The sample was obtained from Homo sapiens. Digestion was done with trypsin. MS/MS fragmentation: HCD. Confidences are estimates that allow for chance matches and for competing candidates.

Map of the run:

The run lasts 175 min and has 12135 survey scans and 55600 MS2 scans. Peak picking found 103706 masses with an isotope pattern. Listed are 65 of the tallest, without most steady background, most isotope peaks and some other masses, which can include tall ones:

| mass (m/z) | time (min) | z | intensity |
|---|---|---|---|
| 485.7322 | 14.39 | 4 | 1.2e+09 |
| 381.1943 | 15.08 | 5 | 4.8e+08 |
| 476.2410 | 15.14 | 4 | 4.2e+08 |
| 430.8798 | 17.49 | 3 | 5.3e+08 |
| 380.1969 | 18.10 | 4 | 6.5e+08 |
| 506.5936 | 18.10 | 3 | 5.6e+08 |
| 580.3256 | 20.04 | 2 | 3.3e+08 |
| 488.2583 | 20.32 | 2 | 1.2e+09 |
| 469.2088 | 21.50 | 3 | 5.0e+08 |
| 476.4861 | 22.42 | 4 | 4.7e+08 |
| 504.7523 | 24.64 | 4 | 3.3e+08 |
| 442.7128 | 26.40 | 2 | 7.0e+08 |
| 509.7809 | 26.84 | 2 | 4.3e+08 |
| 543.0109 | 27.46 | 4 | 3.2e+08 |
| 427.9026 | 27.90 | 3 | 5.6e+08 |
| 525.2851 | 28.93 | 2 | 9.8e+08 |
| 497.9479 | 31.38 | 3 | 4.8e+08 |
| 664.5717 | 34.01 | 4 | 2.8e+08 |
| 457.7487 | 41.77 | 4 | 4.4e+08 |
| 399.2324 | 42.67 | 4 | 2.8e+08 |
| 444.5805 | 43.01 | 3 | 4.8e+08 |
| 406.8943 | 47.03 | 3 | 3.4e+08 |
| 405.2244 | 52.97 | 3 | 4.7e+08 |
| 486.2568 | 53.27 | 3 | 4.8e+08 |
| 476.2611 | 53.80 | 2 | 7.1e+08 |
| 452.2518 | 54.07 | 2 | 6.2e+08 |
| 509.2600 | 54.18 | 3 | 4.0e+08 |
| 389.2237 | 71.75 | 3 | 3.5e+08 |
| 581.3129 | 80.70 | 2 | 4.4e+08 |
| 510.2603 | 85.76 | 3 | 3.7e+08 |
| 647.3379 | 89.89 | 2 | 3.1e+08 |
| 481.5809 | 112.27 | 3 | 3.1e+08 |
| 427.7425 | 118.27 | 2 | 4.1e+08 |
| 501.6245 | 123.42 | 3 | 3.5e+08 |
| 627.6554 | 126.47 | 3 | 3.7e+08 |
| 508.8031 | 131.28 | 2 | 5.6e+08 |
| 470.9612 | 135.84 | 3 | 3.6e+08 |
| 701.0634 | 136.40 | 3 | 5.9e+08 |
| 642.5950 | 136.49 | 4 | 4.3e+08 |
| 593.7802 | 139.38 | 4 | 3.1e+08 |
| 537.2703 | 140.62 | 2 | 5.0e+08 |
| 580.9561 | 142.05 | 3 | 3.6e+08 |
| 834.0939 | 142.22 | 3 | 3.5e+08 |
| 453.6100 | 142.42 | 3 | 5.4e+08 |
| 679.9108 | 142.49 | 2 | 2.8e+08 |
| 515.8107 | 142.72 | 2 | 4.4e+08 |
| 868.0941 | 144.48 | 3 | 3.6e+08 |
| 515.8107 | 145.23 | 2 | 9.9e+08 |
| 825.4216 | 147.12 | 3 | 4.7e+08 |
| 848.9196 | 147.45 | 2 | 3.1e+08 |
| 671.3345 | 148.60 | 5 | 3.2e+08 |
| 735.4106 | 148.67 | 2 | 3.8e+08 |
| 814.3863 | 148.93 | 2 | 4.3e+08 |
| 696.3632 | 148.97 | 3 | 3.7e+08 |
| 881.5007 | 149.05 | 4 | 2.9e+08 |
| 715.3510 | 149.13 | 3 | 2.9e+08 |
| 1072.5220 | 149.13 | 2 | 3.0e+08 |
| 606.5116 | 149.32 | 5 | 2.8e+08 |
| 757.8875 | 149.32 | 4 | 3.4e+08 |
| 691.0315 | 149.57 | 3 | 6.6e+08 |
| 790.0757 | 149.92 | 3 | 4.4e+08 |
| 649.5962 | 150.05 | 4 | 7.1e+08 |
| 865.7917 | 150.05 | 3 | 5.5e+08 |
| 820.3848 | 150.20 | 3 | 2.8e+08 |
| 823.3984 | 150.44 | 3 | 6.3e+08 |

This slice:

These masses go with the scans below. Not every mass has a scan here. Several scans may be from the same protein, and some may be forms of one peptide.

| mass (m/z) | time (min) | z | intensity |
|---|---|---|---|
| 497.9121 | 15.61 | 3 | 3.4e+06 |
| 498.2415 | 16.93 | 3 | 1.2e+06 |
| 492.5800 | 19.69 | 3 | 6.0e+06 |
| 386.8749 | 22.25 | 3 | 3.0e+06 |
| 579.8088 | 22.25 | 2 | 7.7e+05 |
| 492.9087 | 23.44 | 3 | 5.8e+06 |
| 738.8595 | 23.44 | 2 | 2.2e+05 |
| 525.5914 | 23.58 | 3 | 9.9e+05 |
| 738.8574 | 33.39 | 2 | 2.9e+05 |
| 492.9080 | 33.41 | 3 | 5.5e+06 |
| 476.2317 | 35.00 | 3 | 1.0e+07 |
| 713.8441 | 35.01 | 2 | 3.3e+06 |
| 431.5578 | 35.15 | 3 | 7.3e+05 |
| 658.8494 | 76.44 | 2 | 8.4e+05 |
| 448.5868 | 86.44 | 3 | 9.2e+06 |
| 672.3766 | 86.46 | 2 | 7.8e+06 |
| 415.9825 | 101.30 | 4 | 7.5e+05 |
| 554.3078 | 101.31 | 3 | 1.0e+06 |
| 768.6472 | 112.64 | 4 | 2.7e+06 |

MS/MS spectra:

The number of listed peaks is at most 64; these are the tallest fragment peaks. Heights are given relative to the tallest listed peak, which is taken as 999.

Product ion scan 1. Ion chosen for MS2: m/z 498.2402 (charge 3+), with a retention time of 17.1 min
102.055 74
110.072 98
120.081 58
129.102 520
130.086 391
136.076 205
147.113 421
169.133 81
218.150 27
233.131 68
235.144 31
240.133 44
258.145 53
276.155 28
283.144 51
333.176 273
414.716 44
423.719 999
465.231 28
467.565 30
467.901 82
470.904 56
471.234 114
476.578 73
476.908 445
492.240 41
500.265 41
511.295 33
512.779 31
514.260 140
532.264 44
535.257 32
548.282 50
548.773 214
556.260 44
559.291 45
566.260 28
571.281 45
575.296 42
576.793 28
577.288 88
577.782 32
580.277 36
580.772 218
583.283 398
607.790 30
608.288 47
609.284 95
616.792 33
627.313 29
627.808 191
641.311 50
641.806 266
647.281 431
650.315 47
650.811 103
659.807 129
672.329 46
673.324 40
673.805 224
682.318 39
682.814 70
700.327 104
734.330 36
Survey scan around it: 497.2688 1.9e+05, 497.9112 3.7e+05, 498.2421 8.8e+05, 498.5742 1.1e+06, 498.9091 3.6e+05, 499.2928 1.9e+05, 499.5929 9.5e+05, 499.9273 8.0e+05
Labelled peaks:
147.113 → y1
276.155 → y2
333.176 → y3
423.719 → y7 2+
616.792 → y10 2+
647.281 → b5
580.772 → b9 2+
609.284 → b10 2+
673.805 → b11 2+
129.102 → y1-H2O
130.086 → y1-NH3
258.145 → y2-H2O
414.716 → y7-H2O 2+
607.790 → y10-H2O 2+
608.288 → y10-NH3 2+
583.283 → b5-CH4SO
233.131 → a2
476.908 → parent-CH4SO 3+
492.240 → parent-H2O 3+
514.260 → internal N(+0.98)LRE
102.055 → E immonium
Interpretation: M(+15.99)IDRN(+0.98)LREDGEK 0.99
Source protein: Guanine nucleotide-binding protein G(i) subunit alpha-1 (GNAI1, P63096) (or a close relative)

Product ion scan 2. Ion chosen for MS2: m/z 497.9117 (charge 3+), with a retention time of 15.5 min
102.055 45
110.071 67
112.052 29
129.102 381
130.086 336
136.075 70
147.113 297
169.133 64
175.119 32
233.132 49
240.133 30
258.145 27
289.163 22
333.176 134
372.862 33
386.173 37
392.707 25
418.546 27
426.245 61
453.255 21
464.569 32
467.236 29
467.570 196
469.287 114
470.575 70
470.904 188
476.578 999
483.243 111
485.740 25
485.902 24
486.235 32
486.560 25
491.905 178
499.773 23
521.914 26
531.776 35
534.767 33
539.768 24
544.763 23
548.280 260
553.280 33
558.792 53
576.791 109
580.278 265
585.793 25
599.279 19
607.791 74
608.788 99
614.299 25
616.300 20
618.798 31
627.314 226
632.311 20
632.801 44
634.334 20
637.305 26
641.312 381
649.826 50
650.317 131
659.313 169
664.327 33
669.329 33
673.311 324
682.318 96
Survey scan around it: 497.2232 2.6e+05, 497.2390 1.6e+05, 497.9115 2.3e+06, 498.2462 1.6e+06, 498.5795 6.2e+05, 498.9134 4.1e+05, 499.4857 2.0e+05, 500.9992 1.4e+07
Compared with scan 1, the neutral mass is about 0.99 Da lighter. The peaks in common include scan 1's y1 and y3. Shifted by that mass, divided by the ion's charge: scan 1's b9 2+ to 580.278, b10 2+ to 608.788, b11 2+ to 673.311, y10 2+ to 616.300.
Labelled peaks:
147.113 → y1
333.176 → y3
558.792 → y9 2+
372.862 → y9 3+
616.300 → y10 2+
580.278 → b9 2+
608.788 → b10 2+
673.311 → b11 2+
129.102 → y1-H2O
130.086 → y1-NH3
258.145 → y2-H2O
607.791 → y10-NH3 2+
664.327 → y11-NH3 2+
233.132 → a2
476.578 → parent-CH4SO 3+
491.905 → parent-H2O 3+
102.055 → E immonium
Interpretation: M(+15.99)IDRNLREDGEK 0.90
Source protein: Guanine nucleotide-binding protein G(i) subunit alpha-1 (GNAI1, P63096) (or a close relative)

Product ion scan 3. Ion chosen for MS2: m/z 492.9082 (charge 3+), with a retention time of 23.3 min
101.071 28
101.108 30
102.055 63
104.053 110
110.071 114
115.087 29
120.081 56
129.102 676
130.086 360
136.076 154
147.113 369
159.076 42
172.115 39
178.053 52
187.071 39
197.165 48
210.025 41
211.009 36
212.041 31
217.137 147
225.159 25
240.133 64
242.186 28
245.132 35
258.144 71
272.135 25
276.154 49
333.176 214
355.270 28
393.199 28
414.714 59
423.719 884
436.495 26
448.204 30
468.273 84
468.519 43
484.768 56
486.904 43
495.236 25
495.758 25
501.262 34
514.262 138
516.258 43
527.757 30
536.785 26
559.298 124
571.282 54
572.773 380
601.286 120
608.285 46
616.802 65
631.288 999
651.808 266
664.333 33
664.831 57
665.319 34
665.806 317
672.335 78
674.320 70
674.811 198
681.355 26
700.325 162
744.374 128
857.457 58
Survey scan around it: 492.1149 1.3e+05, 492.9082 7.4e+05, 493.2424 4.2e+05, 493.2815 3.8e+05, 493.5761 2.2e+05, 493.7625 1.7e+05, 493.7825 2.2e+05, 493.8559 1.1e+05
Compared with scan 1, the neutral mass is about 16.00 Da lighter. Recurring here: that scan's y1, y2, y3, y7 2+ and y10 2+. Moved by the same mass, divided by the ion's charge: that scan's b5 to 631.288, b9 2+ to 572.773, b10 2+ to 601.286, b11 2+ to 665.806.
Labelled peaks:
147.113 → y1
276.154 → y2
333.176 → y3
448.204 → y4
423.719 → y7 2+
616.802 → y10 2+
245.132 → b2
516.258 → b4
631.288 → b5
744.374 → b6
572.773 → b9 2+
601.286 → b10 2+
665.806 → b11 2+
129.102 → y1-H2O
130.086 → y1-NH3
258.144 → y2-H2O
414.714 → y7-H2O 2+
608.285 → y10-NH3 2+
664.333 → y11-H2O 2+
664.831 → y11-NH3 2+
217.137 → a2
486.904 → parent-H2O 3+
159.076 → internal GE-CO
187.071 → internal GE
272.135 → internal DR
514.262 → internal N(+0.98)LRE
101.108 → K immonium
102.055 → E immonium
104.053 → M immonium
Interpretation: MIDRN(+0.98)LREDGEK 0.98
Source protein: Guanine nucleotide-binding protein G(i) subunit alpha-1 (GNAI1, P63096) (or a close relative)

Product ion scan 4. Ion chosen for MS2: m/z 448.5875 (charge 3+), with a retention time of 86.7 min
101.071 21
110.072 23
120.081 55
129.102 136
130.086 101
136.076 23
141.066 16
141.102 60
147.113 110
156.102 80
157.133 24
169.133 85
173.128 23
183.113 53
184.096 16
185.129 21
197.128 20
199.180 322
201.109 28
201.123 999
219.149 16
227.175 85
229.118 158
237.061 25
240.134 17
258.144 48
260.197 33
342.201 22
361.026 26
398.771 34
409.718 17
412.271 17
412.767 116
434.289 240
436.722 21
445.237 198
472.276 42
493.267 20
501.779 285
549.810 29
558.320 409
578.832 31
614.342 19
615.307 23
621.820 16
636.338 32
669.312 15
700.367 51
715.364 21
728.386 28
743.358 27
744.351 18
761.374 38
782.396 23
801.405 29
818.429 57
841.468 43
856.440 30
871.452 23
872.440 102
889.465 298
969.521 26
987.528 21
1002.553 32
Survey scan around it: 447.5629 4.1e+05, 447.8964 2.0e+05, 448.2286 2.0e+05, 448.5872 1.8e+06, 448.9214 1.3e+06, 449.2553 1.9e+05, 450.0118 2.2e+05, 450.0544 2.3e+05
Labelled peaks:
147.113 → y1
818.429 → y6
409.718 → y6 2+
889.465 → y7
445.237 → y7 2+
1002.553 → y8
501.779 → y8 2+
558.320 → y9 2+
229.118 → b2
342.201 → b3
129.102 → y1-H2O
130.086 → y1-NH3
258.144 → y2-NH3
801.405 → y6-NH3
872.440 → y7-NH3
436.722 → y7-NH3 2+
493.267 → y8-NH3 2+
549.810 → y9-NH3 2+
201.123 → a2
157.133 → internal IA-CO
185.129 → internal IA
199.180 → internal IL-CO
227.175 → internal IL
101.071 → Q immonium
Interpretation: DILIAC(+57.02)RLNQK 0.99
Source protein: Leucine-rich PPR motif-containing protein, mitochondrial (LRPPRC, P42704)

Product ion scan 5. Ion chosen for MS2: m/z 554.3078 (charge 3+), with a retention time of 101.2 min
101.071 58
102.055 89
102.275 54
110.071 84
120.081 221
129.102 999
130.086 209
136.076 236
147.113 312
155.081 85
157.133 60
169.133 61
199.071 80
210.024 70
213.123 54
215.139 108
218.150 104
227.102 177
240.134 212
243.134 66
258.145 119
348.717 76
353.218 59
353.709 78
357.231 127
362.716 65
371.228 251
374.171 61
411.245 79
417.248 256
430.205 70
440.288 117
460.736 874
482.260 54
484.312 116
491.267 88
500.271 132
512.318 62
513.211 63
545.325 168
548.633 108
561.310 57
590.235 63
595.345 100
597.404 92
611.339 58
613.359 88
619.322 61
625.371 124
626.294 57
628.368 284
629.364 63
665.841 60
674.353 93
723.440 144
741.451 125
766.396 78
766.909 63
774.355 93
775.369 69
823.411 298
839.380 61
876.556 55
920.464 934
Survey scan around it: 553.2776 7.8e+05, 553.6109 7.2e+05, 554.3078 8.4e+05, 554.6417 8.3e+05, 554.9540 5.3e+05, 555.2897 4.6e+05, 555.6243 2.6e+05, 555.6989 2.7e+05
Labelled peaks:
147.113 → y1
218.150 → y2
491.267 → y4
619.322 → y5
766.396 → y6
823.411 → y7
920.464 → y8
460.736 → y8 2+
766.909 → y13 2+
258.145 → b2
371.228 → b3
500.271 → b4
628.368 → b5
741.451 → b6
665.841 → b11 2+
129.102 → y1-H2O
130.086 → y1-NH3
240.134 → b2-H2O
353.218 → b3-H2O
482.260 → b4-H2O
611.339 → b5-NH3
723.440 → b6-H2O
362.716 → b6-NH3 2+
411.245 → b7-NH3 2+
548.633 → parent-NH3 3+
155.081 → internal PG
215.139 → internal EL-CO
243.134 → internal EL
430.205 → internal PGFQ
484.312 → internal LEKI
590.235 → internal PGFQC(+57.02)
101.071 → Q immonium
102.055 → E immonium
120.081 → F immonium
Interpretation: KELEKIPGFQC(+57.02)LAK 0.99
Source protein: Serine hydrolase RBBP9 (RBBP9, O75884)

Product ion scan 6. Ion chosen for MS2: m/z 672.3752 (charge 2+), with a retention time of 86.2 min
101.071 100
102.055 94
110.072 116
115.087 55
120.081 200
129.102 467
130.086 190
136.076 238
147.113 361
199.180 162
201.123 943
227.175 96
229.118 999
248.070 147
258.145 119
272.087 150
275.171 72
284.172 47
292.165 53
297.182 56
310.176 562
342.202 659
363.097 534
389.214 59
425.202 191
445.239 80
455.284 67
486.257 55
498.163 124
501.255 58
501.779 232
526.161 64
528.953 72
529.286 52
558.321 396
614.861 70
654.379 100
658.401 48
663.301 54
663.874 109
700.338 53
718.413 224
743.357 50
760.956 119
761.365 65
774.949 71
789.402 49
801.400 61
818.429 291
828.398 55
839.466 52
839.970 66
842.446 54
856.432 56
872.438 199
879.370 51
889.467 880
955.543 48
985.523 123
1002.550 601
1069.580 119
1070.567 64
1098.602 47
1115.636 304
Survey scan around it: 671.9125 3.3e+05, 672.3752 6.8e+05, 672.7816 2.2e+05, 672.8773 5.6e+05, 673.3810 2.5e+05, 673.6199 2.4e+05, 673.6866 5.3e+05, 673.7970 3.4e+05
Same neutral mass as scan 4, at another charge. The peaks in common include scan 4's b3, y1, y6, y7, y7 2+, y8, y8 2+ and y9 2+.
Labelled peaks:
147.113 → y1
275.171 → y2
389.214 → y3
658.401 → y5
818.429 → y6
889.467 → y7
445.239 → y7 2+
1002.550 → y8
501.779 → y8 2+
1115.636 → y9
558.321 → y9 2+
614.861 → y10 2+
229.118 → b2
342.202 → b3
455.284 → b4
955.543 → b8
1069.580 → b9
129.102 → y1-H2O
130.086 → y1-NH3
258.145 → y2-NH3
801.400 → y6-NH3
872.438 → y7-NH3
985.523 → y8-NH3
1098.602 → y9-NH3
201.123 → a2
199.180 → internal IL-CO
227.175 → internal IL
101.071 → Q immonium
Interpretation: DILIAC(+57.02)RLNQK 0.99
Source protein: Leucine-rich PPR motif-containing protein, mitochondrial (LRPPRC, P42704)

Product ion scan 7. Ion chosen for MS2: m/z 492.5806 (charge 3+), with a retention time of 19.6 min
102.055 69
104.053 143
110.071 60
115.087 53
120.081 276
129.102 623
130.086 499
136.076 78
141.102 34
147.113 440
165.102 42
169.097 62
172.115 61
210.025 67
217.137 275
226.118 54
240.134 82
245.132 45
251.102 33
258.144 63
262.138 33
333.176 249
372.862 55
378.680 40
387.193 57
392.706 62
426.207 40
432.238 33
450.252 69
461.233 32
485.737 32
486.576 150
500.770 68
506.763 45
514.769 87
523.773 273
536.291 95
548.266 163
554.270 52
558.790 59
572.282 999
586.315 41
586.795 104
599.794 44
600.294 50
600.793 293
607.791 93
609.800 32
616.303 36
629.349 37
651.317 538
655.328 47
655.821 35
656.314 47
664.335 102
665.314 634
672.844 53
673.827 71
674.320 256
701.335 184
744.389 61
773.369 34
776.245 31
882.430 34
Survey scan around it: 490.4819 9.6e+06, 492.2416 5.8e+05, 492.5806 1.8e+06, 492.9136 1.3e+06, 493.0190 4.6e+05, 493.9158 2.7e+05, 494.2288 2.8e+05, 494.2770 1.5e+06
Against scan 3, the neutral mass is about 0.98 Da lighter. The peaks in common include scan 3's b2, y1 and y3. Moved by the same mass, divided by the ion's charge: that scan's b9 2+ to 572.282, b10 2+ to 600.793, b11 2+ to 665.314, y10 2+ to 616.303.
Labelled peaks:
147.113 → y1
333.176 → y3
558.790 → y9 2+
372.862 → y9 3+
616.303 → y10 2+
672.844 → y11 2+
245.132 → b2
450.252 → b7 2+
514.769 → b8 2+
572.282 → b9 2+
600.793 → b10 2+
665.314 → b11 2+
129.102 → y1-H2O
130.086 → y1-NH3
258.144 → y2-H2O
607.791 → y10-NH3 2+
664.335 → y11-NH3 2+
656.314 → b11-H2O 2+
217.137 → a2
486.576 → parent-H2O 3+
102.055 → E immonium
104.053 → M immonium
Interpretation: MIDRNLREDGEK 0.99
Source protein: Guanine nucleotide-binding protein G(i) subunit alpha-1 (GNAI1, P63096) (or a close relative)

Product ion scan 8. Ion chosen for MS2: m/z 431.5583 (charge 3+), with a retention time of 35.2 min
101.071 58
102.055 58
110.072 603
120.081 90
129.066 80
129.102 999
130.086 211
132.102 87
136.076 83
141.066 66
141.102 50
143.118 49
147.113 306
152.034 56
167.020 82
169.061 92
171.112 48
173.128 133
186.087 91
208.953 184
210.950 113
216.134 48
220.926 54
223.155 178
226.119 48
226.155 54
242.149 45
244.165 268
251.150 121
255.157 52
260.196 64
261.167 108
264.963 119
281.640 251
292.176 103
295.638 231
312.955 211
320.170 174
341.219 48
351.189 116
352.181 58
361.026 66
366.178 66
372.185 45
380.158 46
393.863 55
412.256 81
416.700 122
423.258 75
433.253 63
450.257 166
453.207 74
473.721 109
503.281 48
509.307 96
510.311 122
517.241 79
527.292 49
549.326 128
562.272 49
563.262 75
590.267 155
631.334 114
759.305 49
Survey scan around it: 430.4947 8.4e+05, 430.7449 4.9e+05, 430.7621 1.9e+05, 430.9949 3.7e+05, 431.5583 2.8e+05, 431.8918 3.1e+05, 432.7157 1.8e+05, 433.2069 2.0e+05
Labelled peaks:
132.102 → y1
260.196 → y2
251.150 → b2
366.178 → b3
453.207 → b4
590.267 → b5
295.638 → b5 2+
352.181 → b6 2+
416.700 → b7 2+
473.721 → b8 2+
517.241 → b9 2+
223.155 → a2
562.272 → a5
102.055 → E immonium
110.072 → H immonium
Interpretation: HIDSHLENSKI 0.99
Source protein: TANK-binding kinase 1-binding protein 1 (TBKBP1, A7MCY6)

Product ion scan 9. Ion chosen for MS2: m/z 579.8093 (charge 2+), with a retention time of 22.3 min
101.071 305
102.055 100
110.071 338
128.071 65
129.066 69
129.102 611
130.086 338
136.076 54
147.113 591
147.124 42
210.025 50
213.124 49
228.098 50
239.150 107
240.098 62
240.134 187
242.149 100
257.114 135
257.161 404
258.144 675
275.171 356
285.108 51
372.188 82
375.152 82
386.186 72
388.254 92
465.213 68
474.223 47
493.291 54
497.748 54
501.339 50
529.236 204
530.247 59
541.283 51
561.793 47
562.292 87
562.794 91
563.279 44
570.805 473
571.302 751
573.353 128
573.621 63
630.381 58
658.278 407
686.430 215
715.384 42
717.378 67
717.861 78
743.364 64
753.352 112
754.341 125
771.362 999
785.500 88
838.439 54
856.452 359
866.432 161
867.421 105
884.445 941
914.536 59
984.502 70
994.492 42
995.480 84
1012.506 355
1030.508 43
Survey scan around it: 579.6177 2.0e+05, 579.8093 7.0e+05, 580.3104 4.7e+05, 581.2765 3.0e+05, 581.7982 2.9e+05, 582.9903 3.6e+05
Labelled peaks:
147.113 → y1
275.171 → y2
388.254 → y3
501.339 → y4
630.381 → y5
529.236 → b4
658.278 → b5
771.362 → b6
386.186 → b6 2+
884.445 → b7
1012.506 → b8
129.102 → y1-H2O
130.086 → y1-NH3
257.161 → y2-H2O
258.144 → y2-NH3
753.352 → b6-H2O
754.341 → b6-NH3
866.432 → b7-H2O
867.421 → b7-NH3
994.492 → b8-H2O
995.480 → b8-NH3
497.748 → b8-H2O 2+
101.071 → a1
743.364 → a6
856.452 → a7
570.805 → parent-H2O 2+
242.149 → internal IQ
102.055 → E immonium
Interpretation: QREDELIQK 0.99
Source protein: bMERB domain-containing protein 1 (BMERB1, Q96MC5)
Probably co-isolated: SSAEVIAQARK (2+, m/z 580.33): b4 375.152, y6 686.430, y7 785.500, y8 914.536

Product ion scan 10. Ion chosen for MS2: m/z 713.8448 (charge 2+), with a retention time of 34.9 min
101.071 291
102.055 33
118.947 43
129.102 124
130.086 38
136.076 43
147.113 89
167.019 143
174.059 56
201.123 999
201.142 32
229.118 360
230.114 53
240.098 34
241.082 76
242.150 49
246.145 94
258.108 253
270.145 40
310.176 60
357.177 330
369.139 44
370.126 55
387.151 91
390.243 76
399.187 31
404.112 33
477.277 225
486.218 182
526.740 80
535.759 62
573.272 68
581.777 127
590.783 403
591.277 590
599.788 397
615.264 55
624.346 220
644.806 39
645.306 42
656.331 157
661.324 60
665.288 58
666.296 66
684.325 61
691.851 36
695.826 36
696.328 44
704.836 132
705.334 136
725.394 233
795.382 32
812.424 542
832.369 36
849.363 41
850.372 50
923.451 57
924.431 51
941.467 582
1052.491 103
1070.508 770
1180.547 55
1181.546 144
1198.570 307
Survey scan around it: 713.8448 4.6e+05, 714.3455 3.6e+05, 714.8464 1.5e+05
Labelled peaks:
147.113 → y1
390.243 → y3
477.277 → y4
624.346 → y5
725.394 → y6
812.424 → y7
941.467 → y8
1070.508 → y9
535.759 → y9 2+
1198.570 → y10
599.788 → y10 2+
656.331 → y11 2+
229.118 → b2
357.177 → b3
486.218 → b4
615.264 → b5
129.102 → y1-H2O
130.086 → y1-NH3
923.451 → y8-H2O
1052.491 → y9-H2O
1180.547 → y10-H2O
1181.546 → y10-NH3
590.783 → y10-H2O 2+
591.277 → y10-NH3 2+
201.123 → a2
704.836 → parent-H2O 2+
705.334 → parent-NH3 2+
230.114 → internal QE-CO
240.098 → internal QE-H2O
242.150 → internal IQ
258.108 → internal QE
369.139 → internal QEE-H2O
387.151 → internal QEE
101.071 → Q immonium
102.055 → E immonium
Interpretation: DIQEESTFSSRK 0.99
Source protein: Leucine-rich PPR motif-containing protein, mitochondrial (LRPPRC, P42704)

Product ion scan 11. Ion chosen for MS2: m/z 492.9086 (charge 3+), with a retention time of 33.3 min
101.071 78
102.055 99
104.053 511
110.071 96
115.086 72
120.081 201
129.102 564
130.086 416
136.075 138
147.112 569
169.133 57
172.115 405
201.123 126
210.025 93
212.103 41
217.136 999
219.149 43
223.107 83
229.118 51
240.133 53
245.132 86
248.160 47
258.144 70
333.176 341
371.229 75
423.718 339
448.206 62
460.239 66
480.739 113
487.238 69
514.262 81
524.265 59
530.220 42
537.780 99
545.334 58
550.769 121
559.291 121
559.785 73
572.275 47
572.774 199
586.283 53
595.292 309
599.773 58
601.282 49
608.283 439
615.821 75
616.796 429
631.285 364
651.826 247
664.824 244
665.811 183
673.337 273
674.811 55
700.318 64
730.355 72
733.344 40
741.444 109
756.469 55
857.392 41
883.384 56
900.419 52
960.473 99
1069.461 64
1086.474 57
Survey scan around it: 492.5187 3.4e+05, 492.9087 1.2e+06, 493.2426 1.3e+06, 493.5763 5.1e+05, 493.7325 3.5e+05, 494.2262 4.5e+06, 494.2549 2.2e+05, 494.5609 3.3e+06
The same precursor as scan 3, but 10 min later. Shared peaks include scan 3's b9 2+, b10 2+, b11 2+, y1, y3, y4, y7 2+ and y10 2+.
Labelled peaks:
147.112 → y1
333.176 → y3
448.206 → y4
733.344 → y6
423.718 → y7 2+
616.796 → y10 2+
673.337 → y11 2+
245.132 → b2
631.285 → b5
572.774 → b9 2+
601.282 → b10 2+
665.811 → b11 2+
129.102 → y1-H2O
130.086 → y1-NH3
258.144 → y2-H2O
550.769 → y9-NH3 2+
608.283 → y10-NH3 2+
664.824 → y11-NH3 2+
217.136 → a2
201.123 → internal ID-CO
229.118 → internal ID
514.262 → internal N(+0.98)LRE
102.055 → E immonium
104.053 → M immonium
Interpretation: MIDRN(+0.98)LREDGEK 0.90
Source protein: Guanine nucleotide-binding protein G(i) subunit alpha-1 (GNAI1, P63096) (or a close relative)

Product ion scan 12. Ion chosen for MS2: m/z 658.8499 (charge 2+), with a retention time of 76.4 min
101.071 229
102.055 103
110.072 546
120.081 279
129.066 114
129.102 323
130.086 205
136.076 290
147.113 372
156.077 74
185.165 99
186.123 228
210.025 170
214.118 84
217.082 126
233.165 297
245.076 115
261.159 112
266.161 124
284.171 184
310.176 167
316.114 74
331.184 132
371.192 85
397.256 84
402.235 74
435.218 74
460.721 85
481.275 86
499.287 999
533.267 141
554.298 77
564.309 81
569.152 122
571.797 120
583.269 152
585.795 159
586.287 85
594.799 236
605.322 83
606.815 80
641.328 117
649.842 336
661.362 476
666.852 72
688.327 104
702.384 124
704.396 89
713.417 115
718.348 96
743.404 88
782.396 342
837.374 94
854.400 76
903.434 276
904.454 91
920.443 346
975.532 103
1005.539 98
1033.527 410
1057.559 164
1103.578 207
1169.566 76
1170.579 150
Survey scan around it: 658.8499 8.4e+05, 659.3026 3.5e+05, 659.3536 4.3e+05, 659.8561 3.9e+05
Labelled peaks: none
Interpretation: no peptide assigned

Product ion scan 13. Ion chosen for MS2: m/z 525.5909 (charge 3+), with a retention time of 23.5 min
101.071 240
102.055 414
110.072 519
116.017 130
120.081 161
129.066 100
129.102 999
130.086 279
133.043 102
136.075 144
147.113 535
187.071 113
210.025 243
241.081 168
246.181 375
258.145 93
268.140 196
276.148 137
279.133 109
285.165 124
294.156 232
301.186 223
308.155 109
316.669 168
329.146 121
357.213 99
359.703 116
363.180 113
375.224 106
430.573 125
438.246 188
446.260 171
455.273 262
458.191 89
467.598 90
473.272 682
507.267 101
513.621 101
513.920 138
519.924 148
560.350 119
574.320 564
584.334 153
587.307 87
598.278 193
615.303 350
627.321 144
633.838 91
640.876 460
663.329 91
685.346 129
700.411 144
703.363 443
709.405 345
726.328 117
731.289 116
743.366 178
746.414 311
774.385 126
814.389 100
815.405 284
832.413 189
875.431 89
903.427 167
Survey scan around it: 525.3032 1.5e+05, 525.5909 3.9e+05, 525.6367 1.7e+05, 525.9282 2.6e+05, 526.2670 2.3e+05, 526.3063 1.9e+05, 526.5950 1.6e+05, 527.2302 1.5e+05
Labelled peaks:
147.113 → y1
246.181 → y2
375.224 → y3
446.260 → y4
574.320 → y6
703.363 → y7
832.413 → y8
285.165 → b2
455.273 → b4
615.303 → b5
308.155 → b5 2+
743.366 → b6
129.102 → y1-H2O
130.086 → y1-NH3
357.213 → y3-H2O
685.346 → y7-H2O
814.389 → y8-H2O
268.140 → b2-NH3
438.246 → b4-NH3
598.278 → b5-NH3
363.180 → b6-H2O 2+
101.071 → a1
587.307 → a5
329.146 → internal EGAA
102.055 → E immonium
133.043 → C(cam) immonium
Interpretation: QRLGC(+57.02)QEEGAAEVK 0.99
Source protein: G protein-coupled receptor kinase 5 (GRK5, P34947)

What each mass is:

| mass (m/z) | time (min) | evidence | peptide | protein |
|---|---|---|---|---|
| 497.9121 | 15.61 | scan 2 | M(+15.99)IDRNLREDGEK | GNAI1 (or a close relative) |
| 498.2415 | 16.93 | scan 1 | M(+15.99)IDRN(+0.98)LREDGEK | GNAI1 (or a close relative) |
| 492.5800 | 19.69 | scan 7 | MIDRNLREDGEK | GNAI1 (or a close relative) |
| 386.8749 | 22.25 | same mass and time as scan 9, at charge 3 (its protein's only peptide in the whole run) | QREDELIQK | BMERB1 (rests on one peptide) |
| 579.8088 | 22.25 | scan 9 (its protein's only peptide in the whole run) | QREDELIQK | BMERB1 (rests on one peptide) |
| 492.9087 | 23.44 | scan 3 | MIDRN(+0.98)LREDGEK | GNAI1 (or a close relative) |
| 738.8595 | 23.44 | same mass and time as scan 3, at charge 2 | MIDRN(+0.98)LREDGEK | GNAI1 (or a close relative) |
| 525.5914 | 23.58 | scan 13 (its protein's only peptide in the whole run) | QRLGC(+57.02)QEEGAAEVK | GRK5 (rests on one peptide) |
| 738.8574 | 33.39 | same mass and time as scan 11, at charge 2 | MIDRN(+0.98)LREDGEK | GNAI1 (or a close relative) |
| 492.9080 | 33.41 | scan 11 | MIDRN(+0.98)LREDGEK | GNAI1 (or a close relative) |
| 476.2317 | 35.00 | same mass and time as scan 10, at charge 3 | DIQEESTFSSRK | LRPPRC |
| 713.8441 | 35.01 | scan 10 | DIQEESTFSSRK | LRPPRC |
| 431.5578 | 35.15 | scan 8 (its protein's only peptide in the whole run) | HIDSHLENSKI | TBKBP1 (rests on one peptide) |
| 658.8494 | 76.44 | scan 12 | unlabelled | - |
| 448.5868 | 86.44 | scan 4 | DILIAC(+57.02)RLNQK | LRPPRC |
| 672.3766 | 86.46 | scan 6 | DILIAC(+57.02)RLNQK | LRPPRC |
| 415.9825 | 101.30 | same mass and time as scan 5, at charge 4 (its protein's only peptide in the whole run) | KELEKIPGFQC(+57.02)LAK | RBBP9 (rests on one peptide) |
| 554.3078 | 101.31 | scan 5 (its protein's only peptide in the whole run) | KELEKIPGFQC(+57.02)LAK | RBBP9 (rests on one peptide) |
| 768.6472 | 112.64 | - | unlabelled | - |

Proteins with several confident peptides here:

- Scans 4, 6 and 10: 2 peptides of Leucine-rich PPR motif-containing protein, mitochondrial (LRPPRC, P42704). These scans cover residues 67-78 and 1038-1048 of its 1394 residues.